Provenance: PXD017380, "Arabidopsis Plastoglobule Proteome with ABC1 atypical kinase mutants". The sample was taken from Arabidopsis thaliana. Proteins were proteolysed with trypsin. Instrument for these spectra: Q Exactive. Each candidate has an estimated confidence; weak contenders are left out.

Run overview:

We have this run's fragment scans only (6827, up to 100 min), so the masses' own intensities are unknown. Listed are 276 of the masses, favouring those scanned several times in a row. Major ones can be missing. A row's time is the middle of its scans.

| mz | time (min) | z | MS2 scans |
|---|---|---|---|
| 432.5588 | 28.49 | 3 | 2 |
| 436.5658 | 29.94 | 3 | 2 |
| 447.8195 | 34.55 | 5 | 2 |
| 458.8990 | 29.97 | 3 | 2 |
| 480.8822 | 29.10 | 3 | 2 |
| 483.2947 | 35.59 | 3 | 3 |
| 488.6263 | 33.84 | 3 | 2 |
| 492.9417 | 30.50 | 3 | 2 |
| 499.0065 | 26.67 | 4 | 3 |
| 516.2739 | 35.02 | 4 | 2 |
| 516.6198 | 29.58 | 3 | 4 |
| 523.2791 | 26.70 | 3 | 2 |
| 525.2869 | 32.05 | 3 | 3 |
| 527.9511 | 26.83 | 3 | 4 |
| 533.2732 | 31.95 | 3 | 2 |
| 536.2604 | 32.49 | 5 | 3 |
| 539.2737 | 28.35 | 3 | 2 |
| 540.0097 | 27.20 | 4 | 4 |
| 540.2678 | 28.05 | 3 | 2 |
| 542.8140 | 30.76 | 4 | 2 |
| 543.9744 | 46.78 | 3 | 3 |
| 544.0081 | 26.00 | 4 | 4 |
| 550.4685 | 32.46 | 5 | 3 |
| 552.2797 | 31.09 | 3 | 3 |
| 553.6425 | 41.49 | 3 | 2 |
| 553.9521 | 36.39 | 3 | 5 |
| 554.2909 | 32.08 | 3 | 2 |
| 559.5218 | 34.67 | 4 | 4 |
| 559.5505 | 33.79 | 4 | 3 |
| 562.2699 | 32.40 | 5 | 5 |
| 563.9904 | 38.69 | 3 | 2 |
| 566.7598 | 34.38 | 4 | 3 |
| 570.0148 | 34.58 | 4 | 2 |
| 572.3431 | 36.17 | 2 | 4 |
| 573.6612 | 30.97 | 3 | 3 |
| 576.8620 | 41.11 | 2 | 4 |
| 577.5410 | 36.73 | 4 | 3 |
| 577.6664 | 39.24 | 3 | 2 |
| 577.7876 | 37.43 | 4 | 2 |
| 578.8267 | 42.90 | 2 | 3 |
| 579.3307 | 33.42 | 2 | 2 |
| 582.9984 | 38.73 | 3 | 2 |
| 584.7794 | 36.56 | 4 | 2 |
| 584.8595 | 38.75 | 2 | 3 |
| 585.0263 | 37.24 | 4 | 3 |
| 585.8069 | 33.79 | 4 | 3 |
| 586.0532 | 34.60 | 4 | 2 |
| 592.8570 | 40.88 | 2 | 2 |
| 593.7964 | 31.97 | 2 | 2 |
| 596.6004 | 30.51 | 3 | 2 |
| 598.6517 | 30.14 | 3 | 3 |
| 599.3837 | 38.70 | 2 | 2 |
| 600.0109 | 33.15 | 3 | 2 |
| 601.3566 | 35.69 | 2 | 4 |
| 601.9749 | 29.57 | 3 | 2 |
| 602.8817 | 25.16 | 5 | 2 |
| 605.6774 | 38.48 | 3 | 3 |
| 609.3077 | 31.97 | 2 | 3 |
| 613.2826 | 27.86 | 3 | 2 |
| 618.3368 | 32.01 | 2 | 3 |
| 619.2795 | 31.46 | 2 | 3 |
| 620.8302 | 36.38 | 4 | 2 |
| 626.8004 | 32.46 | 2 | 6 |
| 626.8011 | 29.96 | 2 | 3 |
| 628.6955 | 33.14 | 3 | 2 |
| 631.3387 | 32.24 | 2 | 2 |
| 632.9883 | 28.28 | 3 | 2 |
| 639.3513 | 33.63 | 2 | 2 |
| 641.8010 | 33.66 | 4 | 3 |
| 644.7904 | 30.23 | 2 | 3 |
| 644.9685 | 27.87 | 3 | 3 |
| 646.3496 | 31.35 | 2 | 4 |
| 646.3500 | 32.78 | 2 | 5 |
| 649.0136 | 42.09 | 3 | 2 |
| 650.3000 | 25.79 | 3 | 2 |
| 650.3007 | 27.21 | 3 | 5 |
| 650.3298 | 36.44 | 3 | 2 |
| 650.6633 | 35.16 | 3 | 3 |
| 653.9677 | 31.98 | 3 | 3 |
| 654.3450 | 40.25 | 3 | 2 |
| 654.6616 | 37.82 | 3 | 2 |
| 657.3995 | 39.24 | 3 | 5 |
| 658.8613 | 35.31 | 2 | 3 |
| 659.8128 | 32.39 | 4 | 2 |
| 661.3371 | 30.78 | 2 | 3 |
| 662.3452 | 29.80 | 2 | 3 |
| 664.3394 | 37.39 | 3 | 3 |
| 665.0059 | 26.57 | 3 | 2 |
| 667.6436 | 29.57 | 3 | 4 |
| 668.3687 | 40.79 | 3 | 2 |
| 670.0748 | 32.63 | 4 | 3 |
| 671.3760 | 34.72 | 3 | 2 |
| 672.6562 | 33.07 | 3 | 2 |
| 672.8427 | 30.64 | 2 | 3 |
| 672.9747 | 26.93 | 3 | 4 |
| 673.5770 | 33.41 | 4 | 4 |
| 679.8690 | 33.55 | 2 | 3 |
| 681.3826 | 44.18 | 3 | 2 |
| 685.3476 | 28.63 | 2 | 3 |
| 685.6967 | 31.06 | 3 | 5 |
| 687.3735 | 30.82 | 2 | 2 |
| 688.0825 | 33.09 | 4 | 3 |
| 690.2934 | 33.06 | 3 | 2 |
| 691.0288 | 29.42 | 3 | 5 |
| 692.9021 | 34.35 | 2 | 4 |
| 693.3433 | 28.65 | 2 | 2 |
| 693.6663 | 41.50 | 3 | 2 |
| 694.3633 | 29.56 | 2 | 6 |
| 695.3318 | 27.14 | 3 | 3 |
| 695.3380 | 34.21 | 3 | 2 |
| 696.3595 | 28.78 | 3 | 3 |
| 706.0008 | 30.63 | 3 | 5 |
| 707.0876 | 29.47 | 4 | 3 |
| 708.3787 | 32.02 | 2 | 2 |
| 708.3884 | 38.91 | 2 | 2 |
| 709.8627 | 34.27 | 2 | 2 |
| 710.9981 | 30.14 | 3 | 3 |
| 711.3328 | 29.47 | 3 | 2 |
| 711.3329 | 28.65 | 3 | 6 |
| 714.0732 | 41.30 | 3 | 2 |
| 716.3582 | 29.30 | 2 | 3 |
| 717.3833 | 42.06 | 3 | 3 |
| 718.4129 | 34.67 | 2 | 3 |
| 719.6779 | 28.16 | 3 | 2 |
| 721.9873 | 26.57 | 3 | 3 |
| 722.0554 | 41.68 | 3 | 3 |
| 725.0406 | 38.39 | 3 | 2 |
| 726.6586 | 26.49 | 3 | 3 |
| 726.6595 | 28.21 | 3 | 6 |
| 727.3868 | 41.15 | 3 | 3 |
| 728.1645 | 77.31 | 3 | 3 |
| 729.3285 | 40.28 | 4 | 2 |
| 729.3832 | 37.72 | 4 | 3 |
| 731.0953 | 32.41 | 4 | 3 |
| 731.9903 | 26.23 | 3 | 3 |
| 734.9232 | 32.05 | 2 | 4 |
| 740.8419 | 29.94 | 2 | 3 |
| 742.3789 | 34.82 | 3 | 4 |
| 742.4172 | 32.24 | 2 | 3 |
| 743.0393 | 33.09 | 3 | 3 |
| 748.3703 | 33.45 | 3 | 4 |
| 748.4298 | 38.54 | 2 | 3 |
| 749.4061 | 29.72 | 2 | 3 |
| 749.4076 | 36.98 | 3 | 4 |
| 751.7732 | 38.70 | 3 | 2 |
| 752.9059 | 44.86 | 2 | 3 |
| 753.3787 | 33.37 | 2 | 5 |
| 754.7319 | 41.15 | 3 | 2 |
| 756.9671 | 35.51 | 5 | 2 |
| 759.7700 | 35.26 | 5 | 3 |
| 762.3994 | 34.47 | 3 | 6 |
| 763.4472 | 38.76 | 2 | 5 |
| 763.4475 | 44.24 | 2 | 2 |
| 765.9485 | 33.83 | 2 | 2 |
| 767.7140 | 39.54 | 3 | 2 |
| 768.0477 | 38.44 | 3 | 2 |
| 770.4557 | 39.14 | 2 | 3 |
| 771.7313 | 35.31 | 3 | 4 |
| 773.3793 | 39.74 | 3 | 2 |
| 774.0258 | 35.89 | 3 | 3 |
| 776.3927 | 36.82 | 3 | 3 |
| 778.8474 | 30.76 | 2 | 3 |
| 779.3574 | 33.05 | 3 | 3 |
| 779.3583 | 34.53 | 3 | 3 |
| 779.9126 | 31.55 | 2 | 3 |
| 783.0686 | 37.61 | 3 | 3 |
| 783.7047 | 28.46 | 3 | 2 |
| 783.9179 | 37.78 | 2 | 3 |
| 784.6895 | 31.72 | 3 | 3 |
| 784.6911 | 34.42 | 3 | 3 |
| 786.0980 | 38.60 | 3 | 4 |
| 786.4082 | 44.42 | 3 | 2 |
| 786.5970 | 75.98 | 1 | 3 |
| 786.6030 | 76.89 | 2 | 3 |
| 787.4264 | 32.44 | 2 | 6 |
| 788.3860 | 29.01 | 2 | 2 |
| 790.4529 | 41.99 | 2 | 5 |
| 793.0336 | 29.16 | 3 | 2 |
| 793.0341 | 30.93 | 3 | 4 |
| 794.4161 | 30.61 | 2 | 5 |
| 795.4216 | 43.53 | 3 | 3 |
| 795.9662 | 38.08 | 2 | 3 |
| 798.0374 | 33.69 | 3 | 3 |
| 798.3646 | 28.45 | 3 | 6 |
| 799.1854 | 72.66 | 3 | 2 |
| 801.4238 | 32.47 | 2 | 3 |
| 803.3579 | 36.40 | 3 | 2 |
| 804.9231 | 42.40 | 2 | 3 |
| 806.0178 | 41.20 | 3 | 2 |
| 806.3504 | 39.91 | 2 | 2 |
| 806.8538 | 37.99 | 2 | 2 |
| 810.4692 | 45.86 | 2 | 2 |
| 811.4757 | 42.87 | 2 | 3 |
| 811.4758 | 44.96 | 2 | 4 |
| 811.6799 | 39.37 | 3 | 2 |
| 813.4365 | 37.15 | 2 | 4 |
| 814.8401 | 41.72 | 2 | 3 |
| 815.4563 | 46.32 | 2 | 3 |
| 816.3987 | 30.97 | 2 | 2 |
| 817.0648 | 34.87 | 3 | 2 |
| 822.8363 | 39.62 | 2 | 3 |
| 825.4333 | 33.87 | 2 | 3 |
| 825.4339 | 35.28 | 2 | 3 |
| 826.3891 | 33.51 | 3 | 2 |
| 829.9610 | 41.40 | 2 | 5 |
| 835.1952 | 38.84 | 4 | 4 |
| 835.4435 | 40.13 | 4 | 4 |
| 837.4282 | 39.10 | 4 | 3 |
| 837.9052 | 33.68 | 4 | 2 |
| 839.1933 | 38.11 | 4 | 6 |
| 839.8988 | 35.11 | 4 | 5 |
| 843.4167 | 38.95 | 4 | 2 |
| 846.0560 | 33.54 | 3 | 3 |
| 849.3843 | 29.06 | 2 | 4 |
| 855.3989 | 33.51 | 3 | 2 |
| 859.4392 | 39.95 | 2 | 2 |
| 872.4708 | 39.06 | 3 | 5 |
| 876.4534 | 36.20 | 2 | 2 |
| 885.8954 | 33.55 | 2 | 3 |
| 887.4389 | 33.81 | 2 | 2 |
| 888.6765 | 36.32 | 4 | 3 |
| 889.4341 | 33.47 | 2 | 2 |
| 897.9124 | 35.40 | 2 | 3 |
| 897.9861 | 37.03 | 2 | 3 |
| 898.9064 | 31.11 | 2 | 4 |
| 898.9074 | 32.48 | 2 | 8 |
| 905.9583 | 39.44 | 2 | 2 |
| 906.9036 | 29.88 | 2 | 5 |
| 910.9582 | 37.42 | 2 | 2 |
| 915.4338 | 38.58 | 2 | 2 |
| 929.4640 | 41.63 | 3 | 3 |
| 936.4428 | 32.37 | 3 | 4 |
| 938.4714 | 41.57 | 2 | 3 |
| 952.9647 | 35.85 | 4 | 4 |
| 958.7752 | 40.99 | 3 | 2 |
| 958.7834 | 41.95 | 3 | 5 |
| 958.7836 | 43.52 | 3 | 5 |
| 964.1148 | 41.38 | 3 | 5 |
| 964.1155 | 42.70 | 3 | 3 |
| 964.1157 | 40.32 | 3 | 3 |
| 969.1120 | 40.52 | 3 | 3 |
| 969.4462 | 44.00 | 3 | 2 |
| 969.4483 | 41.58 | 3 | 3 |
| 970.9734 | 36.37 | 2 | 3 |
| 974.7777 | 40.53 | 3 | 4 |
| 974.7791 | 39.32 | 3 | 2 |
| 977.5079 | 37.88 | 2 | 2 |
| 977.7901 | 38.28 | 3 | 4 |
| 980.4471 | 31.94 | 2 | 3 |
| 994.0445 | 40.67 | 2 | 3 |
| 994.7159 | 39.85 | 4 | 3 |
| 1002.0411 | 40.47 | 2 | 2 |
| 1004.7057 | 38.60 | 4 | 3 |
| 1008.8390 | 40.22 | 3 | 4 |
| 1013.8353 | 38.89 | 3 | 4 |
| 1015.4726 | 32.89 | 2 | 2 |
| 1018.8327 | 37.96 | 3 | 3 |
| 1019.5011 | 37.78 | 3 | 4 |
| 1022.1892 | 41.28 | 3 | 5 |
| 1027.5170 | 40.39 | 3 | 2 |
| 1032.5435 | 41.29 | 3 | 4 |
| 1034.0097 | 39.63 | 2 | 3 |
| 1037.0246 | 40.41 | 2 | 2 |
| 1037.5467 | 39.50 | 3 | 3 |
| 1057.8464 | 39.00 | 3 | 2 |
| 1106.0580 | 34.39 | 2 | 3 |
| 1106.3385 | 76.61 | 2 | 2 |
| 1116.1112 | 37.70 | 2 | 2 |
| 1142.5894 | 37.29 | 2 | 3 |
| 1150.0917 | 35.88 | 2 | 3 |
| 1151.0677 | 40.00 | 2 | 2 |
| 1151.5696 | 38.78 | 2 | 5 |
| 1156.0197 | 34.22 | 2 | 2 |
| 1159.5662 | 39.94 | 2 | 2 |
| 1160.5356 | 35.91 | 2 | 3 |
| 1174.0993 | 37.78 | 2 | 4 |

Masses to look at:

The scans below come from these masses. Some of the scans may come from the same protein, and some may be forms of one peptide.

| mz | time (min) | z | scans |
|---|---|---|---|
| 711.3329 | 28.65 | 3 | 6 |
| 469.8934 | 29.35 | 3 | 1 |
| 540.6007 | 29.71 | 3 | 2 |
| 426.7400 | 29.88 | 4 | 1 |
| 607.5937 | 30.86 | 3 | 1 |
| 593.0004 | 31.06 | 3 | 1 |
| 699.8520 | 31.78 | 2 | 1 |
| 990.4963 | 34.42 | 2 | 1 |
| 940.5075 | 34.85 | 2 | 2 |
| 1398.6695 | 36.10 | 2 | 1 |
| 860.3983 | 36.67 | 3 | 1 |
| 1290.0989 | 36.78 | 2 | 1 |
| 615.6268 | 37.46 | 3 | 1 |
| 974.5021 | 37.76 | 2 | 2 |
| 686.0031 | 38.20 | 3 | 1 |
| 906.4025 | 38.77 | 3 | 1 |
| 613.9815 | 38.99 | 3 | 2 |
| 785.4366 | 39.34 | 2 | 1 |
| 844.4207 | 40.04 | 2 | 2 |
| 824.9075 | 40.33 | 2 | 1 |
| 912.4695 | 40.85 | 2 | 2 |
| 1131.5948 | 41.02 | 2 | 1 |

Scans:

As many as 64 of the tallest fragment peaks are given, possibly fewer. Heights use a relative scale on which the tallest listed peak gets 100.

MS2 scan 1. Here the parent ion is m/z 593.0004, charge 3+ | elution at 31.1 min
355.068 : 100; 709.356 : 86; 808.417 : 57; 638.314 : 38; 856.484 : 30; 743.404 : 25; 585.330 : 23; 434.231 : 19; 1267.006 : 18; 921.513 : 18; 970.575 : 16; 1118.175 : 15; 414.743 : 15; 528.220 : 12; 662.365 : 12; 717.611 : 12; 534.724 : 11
Best match: TLQQGKSIIVAGFAESK, probability 90%
Source protein: Peptidyl-prolyl cis-trans isomerase CYP38, chloroplastic (CYP38, Q9SSA5)
Assigned peaks:
709.356 y7
808.417 y8
638.314 y6
856.484 b8
743.404 b7
434.231 y4
921.513 y9

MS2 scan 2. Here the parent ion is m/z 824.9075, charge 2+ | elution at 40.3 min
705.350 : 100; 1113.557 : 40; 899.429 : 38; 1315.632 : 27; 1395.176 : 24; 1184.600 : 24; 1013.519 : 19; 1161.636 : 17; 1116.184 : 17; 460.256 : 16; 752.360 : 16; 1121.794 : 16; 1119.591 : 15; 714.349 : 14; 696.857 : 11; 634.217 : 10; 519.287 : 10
Best match: GYLMATLFYEPSTR, probability 90%
Source protein: Aspartate carbamoyltransferase, chloroplastic (PYRB, P49077)
Assigned peaks:
1113.557 y9
899.429 y7
1315.632 y11
1184.600 y10
460.256 y4
752.360 y6

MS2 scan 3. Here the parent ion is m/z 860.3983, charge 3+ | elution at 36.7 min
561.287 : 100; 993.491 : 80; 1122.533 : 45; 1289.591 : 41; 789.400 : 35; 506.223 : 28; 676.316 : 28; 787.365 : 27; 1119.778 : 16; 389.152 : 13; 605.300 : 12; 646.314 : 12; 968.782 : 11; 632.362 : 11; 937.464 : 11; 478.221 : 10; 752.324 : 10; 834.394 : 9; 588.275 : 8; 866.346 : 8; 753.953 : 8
Best match: SDGFVVQTGDPEGPAEGFIDPSTEK, probability 90%
Source protein: Peptidyl-prolyl cis-trans isomerase CYP38, chloroplastic (CYP38, Q9SSA5)
Assigned peaks:
561.287 y5
993.491 y9
1122.533 y10
789.400 y7
506.223 b5
676.316 y6
787.365 y15(2+)
389.152 b4-H2O
605.300 b6
834.394 b8
588.275 y11-H2O(2+)

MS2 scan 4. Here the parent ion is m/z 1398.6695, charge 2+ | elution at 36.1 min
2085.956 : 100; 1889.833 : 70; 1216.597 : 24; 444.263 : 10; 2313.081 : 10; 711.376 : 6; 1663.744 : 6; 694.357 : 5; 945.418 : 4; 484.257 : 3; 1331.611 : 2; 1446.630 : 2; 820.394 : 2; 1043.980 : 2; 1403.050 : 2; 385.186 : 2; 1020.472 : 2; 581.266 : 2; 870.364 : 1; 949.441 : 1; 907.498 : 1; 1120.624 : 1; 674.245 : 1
Best match: GAQQVNLPVPEGC(pam)TDPVAENFDPTAR, probability 40%
Source protein: Ribulose bisphosphate carboxylase/oxygenase activase, chloroplastic (RCA, P10896), if the peptide is right
Assigned peaks:
2085.956 y19
1889.833 y17
1216.597 y11
444.263 y4
2313.081 y21
711.376 b7
1663.744 y15
694.357 b7-NH3
945.418 y17(2+)
484.257 b5
1331.611 y12
820.394 y7
385.186 b4
1020.472 y9
581.266 b6-NH3
949.441 y8
907.498 b9
674.245 int PEGC(pam)TD

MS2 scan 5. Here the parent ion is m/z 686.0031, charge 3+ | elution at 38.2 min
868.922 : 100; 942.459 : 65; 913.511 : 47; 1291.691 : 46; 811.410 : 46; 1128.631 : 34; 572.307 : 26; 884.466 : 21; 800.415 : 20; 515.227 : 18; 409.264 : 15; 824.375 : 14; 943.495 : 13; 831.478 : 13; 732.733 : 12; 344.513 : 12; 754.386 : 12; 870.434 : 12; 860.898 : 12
Best match: ATFDNSEYSKLIDYYVK, probability 99%
Source protein: Sedoheptulose-1,7-bisphosphatase, chloroplastic (At3g55800, P46283)
Assigned peaks:
868.922 y14(2+)
942.459 y15(2+)
913.511 y7
1291.691 y10
811.410 y13(2+)
1128.631 y9
572.307 y4
800.415 y6
824.375 b14(2+)
754.386 y12(2+)

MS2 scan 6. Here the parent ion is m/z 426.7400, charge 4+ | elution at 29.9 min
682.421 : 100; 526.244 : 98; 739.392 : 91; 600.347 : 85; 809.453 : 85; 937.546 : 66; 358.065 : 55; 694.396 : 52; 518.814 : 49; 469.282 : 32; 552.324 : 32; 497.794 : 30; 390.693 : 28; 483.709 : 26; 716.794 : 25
Best match: LIDYYVKEKYTLR, probability 99%
Source protein: Sedoheptulose-1,7-bisphosphatase, chloroplastic (At3g55800, P46283)
Assigned peaks:
739.392 y11(2+)
600.347 y9(2+)
809.453 y6
937.546 y7
518.814 y8(2+)
469.282 y7(2+)
552.324 y4

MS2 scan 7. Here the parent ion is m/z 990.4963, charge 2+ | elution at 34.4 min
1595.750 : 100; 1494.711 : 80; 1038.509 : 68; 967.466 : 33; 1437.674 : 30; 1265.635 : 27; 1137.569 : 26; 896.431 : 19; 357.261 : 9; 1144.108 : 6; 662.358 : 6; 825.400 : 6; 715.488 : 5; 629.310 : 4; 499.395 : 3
Best match: LTGITGGDQVAAAM(diox)GIYGPR, probability 85%
Source protein: Sedoheptulose-1,7-bisphosphatase, chloroplastic (At3g55800, P46283)
Assigned peaks:
1595.750 y16
1494.711 y15
1038.509 y10
967.466 y9
1437.674 y14
1265.635 y12
1137.569 y11
896.431 y8
662.358 y6
825.400 y7

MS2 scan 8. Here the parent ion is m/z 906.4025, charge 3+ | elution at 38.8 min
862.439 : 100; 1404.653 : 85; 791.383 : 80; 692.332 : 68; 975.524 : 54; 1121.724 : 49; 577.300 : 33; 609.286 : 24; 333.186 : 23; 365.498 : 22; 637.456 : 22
Best match: TASC(cam)GGTAC(cam)VNSFGDEQLAVDMLADK, probability 60%
Source protein: Sedoheptulose-1,7-bisphosphatase, chloroplastic (At3g55800, P46283), if the peptide is right
Assigned peaks:
862.439 y8
1404.653 y13
791.383 y7
692.332 y6
975.524 y9
577.300 y5

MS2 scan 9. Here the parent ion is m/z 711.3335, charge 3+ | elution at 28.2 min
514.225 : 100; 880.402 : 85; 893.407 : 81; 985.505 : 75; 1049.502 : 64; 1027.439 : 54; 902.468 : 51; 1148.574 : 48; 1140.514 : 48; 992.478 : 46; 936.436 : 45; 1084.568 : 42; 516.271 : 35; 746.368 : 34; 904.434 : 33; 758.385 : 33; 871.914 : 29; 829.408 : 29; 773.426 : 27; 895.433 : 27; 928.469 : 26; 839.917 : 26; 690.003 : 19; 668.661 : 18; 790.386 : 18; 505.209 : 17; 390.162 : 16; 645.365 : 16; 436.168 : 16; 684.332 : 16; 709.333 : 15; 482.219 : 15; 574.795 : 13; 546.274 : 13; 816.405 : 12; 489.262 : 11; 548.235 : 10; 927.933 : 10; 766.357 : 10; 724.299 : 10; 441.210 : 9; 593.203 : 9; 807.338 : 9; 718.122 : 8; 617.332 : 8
Best match: LMEYGNM(diox)LVM(ox)EQENVKR, probability 25%; or LM(ox)EYGNMLVM(diox)EQENVKR, probability 10%
Source protein: Ribulose bisphosphate carboxylase/oxygenase activase, chloroplastic (RCA, P10896), if the peptide is right
Assigned peaks, assuming the first:
985.505 y8-CH4SO
1049.502 y8
902.468 y7
1148.574 y9
1084.568 y9-CH4SO
773.426 y6
690.003 precursor-CH4SO(3+)
645.365 y5
574.795 y9(2+)

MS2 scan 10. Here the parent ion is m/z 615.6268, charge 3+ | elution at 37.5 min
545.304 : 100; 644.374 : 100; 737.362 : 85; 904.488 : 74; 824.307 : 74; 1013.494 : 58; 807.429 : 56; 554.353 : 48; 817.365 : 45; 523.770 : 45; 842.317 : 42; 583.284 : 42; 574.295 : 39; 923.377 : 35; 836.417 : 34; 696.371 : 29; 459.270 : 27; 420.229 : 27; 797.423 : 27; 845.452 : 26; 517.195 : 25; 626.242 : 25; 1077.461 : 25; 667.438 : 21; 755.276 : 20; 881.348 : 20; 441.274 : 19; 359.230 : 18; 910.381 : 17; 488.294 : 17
Best match: EFVPEESVPYVGEALR with an aluminium ion in place of three protons (+23.958 Da); the site is not settled, probability 40%
Source protein: Uroporphyrinogen decarboxylase 2, chloroplastic (HEME2, O22886), if the peptide is right
Assigned peaks:
545.304 y5
644.374 y6
904.488 y8
824.307 b7-H2O
807.429 y7
842.317 b7
923.377 b8-H2O
626.242 b5
755.276 b6

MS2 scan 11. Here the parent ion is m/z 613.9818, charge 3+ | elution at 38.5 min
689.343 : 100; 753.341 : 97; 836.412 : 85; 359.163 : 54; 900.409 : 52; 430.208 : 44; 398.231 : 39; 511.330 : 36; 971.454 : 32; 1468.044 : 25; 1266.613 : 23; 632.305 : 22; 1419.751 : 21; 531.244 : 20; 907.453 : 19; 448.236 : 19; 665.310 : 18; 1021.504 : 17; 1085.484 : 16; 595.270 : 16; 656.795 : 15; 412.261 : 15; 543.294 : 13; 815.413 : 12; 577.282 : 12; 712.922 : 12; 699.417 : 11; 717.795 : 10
Best match: AQVVIPFNAFGTM(ox)AMAR, probability 85%
Source protein: Peptidyl-prolyl cis-trans isomerase CYP38, chloroplastic (CYP38, Q9SSA5)
Assigned peaks:
689.343 y7-CH4SO
753.341 y7
836.412 y8-CH4SO
900.409 y8
430.208 int PFNA
511.330 b5
971.454 y9
907.453 y9-CH4SO
448.236 y4
665.310 y12(2+)
1085.484 y10
595.270 y5
656.795 y12-NH3(2+)
577.282 int PFNAF

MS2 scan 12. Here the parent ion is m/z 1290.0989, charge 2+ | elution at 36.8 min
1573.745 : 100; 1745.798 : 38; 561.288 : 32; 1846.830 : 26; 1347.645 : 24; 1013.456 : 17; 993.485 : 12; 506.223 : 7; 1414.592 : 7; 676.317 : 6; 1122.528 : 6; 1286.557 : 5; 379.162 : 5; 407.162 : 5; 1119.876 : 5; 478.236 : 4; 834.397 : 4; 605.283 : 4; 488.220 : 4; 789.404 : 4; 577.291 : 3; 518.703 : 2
Same neutral mass as scan 3, in a different charge state and at about the same time. The peaks in common include that scan's b5, b8, y5, y6, y7, y9 and y10.
Best match: SDGFVVQTGDPEGPAEGFIDPSTEK, probability 99%
Source protein: Peptidyl-prolyl cis-trans isomerase CYP38, chloroplastic (CYP38, Q9SSA5)
Assigned peaks:
1573.745 y15
1745.798 y17
561.288 y5
1846.830 y18
1347.645 y13
993.485 y9
506.223 b5
676.317 y6
1122.528 y10
379.162 a4
407.162 b4
834.397 b8
605.283 b6
488.220 b5-H2O
789.404 y7

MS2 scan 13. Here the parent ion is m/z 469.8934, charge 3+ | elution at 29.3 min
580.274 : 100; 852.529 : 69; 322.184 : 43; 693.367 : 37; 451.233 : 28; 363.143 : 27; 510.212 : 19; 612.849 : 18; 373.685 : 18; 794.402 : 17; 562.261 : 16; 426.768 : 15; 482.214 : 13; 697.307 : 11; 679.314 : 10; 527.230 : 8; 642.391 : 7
Best match: QHNFSTIEEFR, probability 99%
Source protein: Dihydropyrimidine dehydrogenase (NADP(+)), chloroplastic (PYD1, Q9LVI9)
Assigned peaks:
580.274 y4
322.184 y2
693.367 y5
451.233 y3
363.143 b3-NH3
510.212 b4-NH3
794.402 y6
562.261 y4-H2O
697.307 b6-H2O
527.230 b4

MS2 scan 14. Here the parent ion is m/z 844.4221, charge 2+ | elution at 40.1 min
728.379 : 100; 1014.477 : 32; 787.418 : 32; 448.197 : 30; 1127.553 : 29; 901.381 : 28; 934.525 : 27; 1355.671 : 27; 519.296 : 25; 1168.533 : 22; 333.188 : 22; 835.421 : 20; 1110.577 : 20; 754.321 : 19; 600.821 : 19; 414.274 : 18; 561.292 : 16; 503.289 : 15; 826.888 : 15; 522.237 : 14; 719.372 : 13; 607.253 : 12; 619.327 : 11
Best match: (fo)-GFPGTHEFLLLDEGK, probability 80%
Source protein: Sedoheptulose-1,7-bisphosphatase, chloroplastic (At3g55800, P46283), if the peptide is right
Assigned peaks:
728.379 y13(2+)
1014.477 b9
448.197 y4
1127.553 b10
901.381 b8
934.525 y8
1355.671 b12
835.421 precursor-H2O(2+)
754.321 b7
600.821 y10(2+)
561.292 y5
503.289 int EFLL
719.372 y13-H2O(2+)
607.253 b6-H2O

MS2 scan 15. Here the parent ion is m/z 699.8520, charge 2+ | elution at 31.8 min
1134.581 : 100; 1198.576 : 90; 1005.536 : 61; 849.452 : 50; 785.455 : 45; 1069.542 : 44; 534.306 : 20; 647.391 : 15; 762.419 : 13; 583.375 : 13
Best match: TVEGYSDIIVM(ox)R, probability 99%
Source protein: Aspartate carbamoyltransferase, chloroplastic (PYRB, P49077)
Assigned peaks:
1134.581 y10-CH4SO
1198.576 y10
1005.536 y9-CH4SO
849.452 y7
785.455 y7-CH4SO
1069.542 y9
534.306 y4
647.391 y5
762.419 y6

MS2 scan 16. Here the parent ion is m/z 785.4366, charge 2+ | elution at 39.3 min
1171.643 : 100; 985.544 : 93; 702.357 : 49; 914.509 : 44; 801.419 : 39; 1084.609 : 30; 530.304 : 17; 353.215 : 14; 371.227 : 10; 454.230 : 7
Best match: LDGISVALVGDLANGR, probability 90%
Source protein: Aspartate carbamoyltransferase, chloroplastic (PYRB, P49077)
Assigned peaks:
1171.643 y12
985.544 y10
702.357 y7
914.509 y9
801.419 y8
1084.609 y11
530.304 y5
371.227 int ISVA

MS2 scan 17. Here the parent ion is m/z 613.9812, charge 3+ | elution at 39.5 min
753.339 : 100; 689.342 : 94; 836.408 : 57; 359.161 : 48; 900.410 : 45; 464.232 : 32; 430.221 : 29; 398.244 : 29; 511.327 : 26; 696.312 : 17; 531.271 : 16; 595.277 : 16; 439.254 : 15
Same precursor as scan 11. A modification may sit on another residue here, which would move the fragments between the two sites. Recurring here: that scan's b5, y5, y7 and y8.
Best match: AQVVIPFNAFGTMAM(ox)AR, probability 85%
Source protein: Peptidyl-prolyl cis-trans isomerase CYP38, chloroplastic (CYP38, Q9SSA5)
Assigned peaks:
753.339 y7
689.342 y7-CH4SO
836.408 y8-CH4SO
900.410 y8
464.232 y4
398.244 b4
511.327 b5
696.312 y6
531.271 y5-CH4SO
595.277 y5

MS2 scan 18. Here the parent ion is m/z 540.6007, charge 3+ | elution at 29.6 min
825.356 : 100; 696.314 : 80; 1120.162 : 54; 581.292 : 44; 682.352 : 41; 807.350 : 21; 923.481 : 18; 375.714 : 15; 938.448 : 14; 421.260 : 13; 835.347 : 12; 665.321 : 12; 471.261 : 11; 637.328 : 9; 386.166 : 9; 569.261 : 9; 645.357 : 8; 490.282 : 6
Best match: IKDNPNIEDC(cam)VFR, probability 99%
Source protein: Peptidyl-prolyl cis-trans isomerase CYP38, chloroplastic (CYP38, Q9SSA5)
Assigned peaks:
825.356 y6
696.314 y5
581.292 y4
682.352 b6
807.350 y6-H2O
938.448 y7
421.260 y3
665.321 b6-NH3
471.261 b4
569.261 int PNIED

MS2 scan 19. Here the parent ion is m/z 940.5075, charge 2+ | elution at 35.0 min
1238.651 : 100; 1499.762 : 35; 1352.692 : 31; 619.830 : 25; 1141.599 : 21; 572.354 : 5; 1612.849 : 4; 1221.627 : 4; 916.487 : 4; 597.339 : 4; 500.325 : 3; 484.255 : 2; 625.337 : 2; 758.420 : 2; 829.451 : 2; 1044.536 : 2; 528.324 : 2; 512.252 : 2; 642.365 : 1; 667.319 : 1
Best match: GPIIFNPPQSAADVAQVR, probability 99%
Source protein: Uroporphyrinogen decarboxylase 2, chloroplastic (HEME2, O22886)
Assigned peaks:
1238.651 y12
1499.762 y14
1352.692 y13
619.830 y12(2+)
1141.599 y11
572.354 y5
1612.849 y15
1221.627 y12-NH3
916.487 y9
500.325 a5
625.337 b6-NH3
758.420 y7
829.451 y8
1044.536 y10
528.324 b5
642.365 b6

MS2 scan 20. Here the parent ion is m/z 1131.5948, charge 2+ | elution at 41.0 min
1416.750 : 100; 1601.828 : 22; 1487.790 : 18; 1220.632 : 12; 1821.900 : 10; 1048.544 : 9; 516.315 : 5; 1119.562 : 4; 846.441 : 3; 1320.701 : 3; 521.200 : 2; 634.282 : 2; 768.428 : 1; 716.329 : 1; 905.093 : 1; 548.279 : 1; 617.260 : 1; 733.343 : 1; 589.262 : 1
Best match: IVLDGYNAPVTAGNFVDLVER, probability 90%
Source protein: Peptidyl-prolyl cis-trans isomerase CYP38, chloroplastic (CYP38, Q9SSA5)
Assigned peaks:
1416.750 y13
1601.828 y15
1487.790 y14
1220.632 y11
1821.900 y17
1048.544 y9
516.315 y4
846.441 b8

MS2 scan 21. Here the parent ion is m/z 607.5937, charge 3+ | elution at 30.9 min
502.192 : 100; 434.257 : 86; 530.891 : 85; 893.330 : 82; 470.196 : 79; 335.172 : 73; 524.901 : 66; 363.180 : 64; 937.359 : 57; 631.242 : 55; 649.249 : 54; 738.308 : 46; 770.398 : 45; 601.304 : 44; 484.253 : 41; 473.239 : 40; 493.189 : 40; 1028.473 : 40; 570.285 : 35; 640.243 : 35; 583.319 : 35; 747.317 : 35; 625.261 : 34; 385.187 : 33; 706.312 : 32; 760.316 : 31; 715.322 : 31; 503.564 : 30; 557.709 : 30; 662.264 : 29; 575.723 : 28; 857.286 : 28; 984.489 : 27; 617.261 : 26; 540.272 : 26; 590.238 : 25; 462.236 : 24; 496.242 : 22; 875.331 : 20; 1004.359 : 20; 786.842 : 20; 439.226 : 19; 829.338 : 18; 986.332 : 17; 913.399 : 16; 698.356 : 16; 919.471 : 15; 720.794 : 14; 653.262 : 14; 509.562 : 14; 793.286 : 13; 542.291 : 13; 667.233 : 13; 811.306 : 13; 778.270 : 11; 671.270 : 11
Best match: EGPPVFEQPEM(ox)TYEK and an aluminium ion in place of three protons (+23.958 Da), position not fixed by the fragments, probability 40%
Source protein: Ribulose bisphosphate carboxylase/oxygenase activase, chloroplastic (RCA, P10896), if the peptide is right
Assigned peaks:
937.359 y7
760.316 y12-H2O(2+)
662.264 y10-H2O(2+)
540.272 y4
462.236 b5-H2O
439.226 y3
720.794 y11(2+)
671.270 y10(2+)

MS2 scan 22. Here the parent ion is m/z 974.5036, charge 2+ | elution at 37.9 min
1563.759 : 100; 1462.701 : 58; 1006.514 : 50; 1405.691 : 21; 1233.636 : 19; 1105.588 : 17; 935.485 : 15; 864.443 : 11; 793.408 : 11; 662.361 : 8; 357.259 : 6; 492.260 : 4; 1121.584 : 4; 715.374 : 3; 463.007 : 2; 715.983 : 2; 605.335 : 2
Relative to scan 7, the neutral mass is about 31.99 Da lighter. The peaks in common include scan 7's y6. Moved by the same mass: scan 7's y7 to 793.408, y8 to 864.443, y9 to 935.485, y10 to 1006.514, y11 to 1105.588.
Best match: LTGITGGDQVAAAMGIYGPR, probability 99%
Source protein: Sedoheptulose-1,7-bisphosphatase, chloroplastic (At3g55800, P46283)
Assigned peaks:
1563.759 y16
1462.701 y15
1006.514 y10
1405.691 y14
1233.636 y12
1105.588 y11
935.485 y9
864.443 y8
793.408 y7
662.361 y6
492.260 y4
715.374 b8
605.335 y5

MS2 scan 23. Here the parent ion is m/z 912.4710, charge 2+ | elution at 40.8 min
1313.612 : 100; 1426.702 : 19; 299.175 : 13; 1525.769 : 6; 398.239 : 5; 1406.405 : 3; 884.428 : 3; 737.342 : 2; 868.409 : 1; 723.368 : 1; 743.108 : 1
Against scan 17, this peptide measures about 15.99 Da lighter. The peaks in common include that scan's b4. Moved by the same mass: that scan's y7 to 737.342, y8 to 884.428.
Best match: AQVVIPFNAFGTMAMAR, probability 90%
Source protein: Peptidyl-prolyl cis-trans isomerase CYP38, chloroplastic (CYP38, Q9SSA5)
Assigned peaks:
1313.612 y12
1426.702 y13
299.175 b3
1525.769 y14
398.239 b4
884.428 y8
737.342 y7

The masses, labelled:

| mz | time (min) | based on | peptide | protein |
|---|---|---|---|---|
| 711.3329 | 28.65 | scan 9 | LMEYGNM(diox)LVM(ox)EQENVKR (only a guess) | RCA, if the peptide is right |
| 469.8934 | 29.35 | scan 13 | QHNFSTIEEFR | PYD1 |
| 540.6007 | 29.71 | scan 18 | IKDNPNIEDC(cam)VFR | CYP38 |
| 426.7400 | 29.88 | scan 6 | LIDYYVKEKYTLR | At3g55800 |
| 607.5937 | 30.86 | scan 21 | EGPPVFEQPEM(ox)TYEK and an aluminium ion in place of three protons (+23.958 Da), position not fixed by the fragments (only a guess) | RCA, if the peptide is right |
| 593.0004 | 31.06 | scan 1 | TLQQGKSIIVAGFAESK | CYP38 |
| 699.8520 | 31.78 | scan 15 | TVEGYSDIIVM(ox)R | PYRB |
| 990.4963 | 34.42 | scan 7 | LTGITGGDQVAAAM(diox)GIYGPR | At3g55800 |
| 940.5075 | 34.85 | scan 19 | GPIIFNPPQSAADVAQVR | HEME2 |
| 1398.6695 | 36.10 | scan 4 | GAQQVNLPVPEGC(pam)TDPVAENFDPTAR (only a guess) | RCA, if the peptide is right |
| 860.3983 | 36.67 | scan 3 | SDGFVVQTGDPEGPAEGFIDPSTEK | CYP38 |
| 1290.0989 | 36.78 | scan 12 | SDGFVVQTGDPEGPAEGFIDPSTEK | CYP38 |
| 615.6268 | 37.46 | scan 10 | EFVPEESVPYVGEALR + an aluminium ion in place of three protons (+23.958 Da) (site open) (only a guess) | HEME2, if the peptide is right |
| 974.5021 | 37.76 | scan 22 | LTGITGGDQVAAAMGIYGPR | At3g55800 |
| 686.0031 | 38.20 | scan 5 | ATFDNSEYSKLIDYYVK | At3g55800 |
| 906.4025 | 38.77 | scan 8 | TASC(cam)GGTAC(cam)VNSFGDEQLAVDMLADK (uncertain) | At3g55800, if the peptide is right |
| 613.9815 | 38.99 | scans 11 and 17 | AQVVIPFNAFGTM(ox)AMAR | CYP38 |
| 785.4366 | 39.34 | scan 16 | LDGISVALVGDLANGR | PYRB |
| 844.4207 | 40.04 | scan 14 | (fo)-GFPGTHEFLLLDEGK (uncertain) | At3g55800, if the peptide is right |
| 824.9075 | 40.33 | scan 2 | GYLMATLFYEPSTR | PYRB |
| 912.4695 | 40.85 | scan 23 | AQVVIPFNAFGTMAMAR | CYP38 |
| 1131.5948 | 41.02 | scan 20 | IVLDGYNAPVTAGNFVDLVER | CYP38 |

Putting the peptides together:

- Scans 1, 3, 11, 12, 17, 18, 20 and 23: 5 peptides of Peptidyl-prolyl cis-trans isomerase CYP38, chloroplastic (CYP38, Q9SSA5). These scans cover residues 153-169, 247-280, 291-315 and 345-361 of its 437 residues.
- Scans 2, 15 and 16: 3 peptides of Aspartate carbamoyltransferase, chloroplastic (PYRB, P49077). These scans cover residues 123-136, 176-187 and 233-248 of its 390 residues.
- Scans 5, 6, 7 and 22: 3 peptides of Sedoheptulose-1,7-bisphosphatase, chloroplastic (At3g55800, P46283). These scans cover residues 203-222 and 268-290 of its 393 residues. Scans 8 and 14 may belong here too.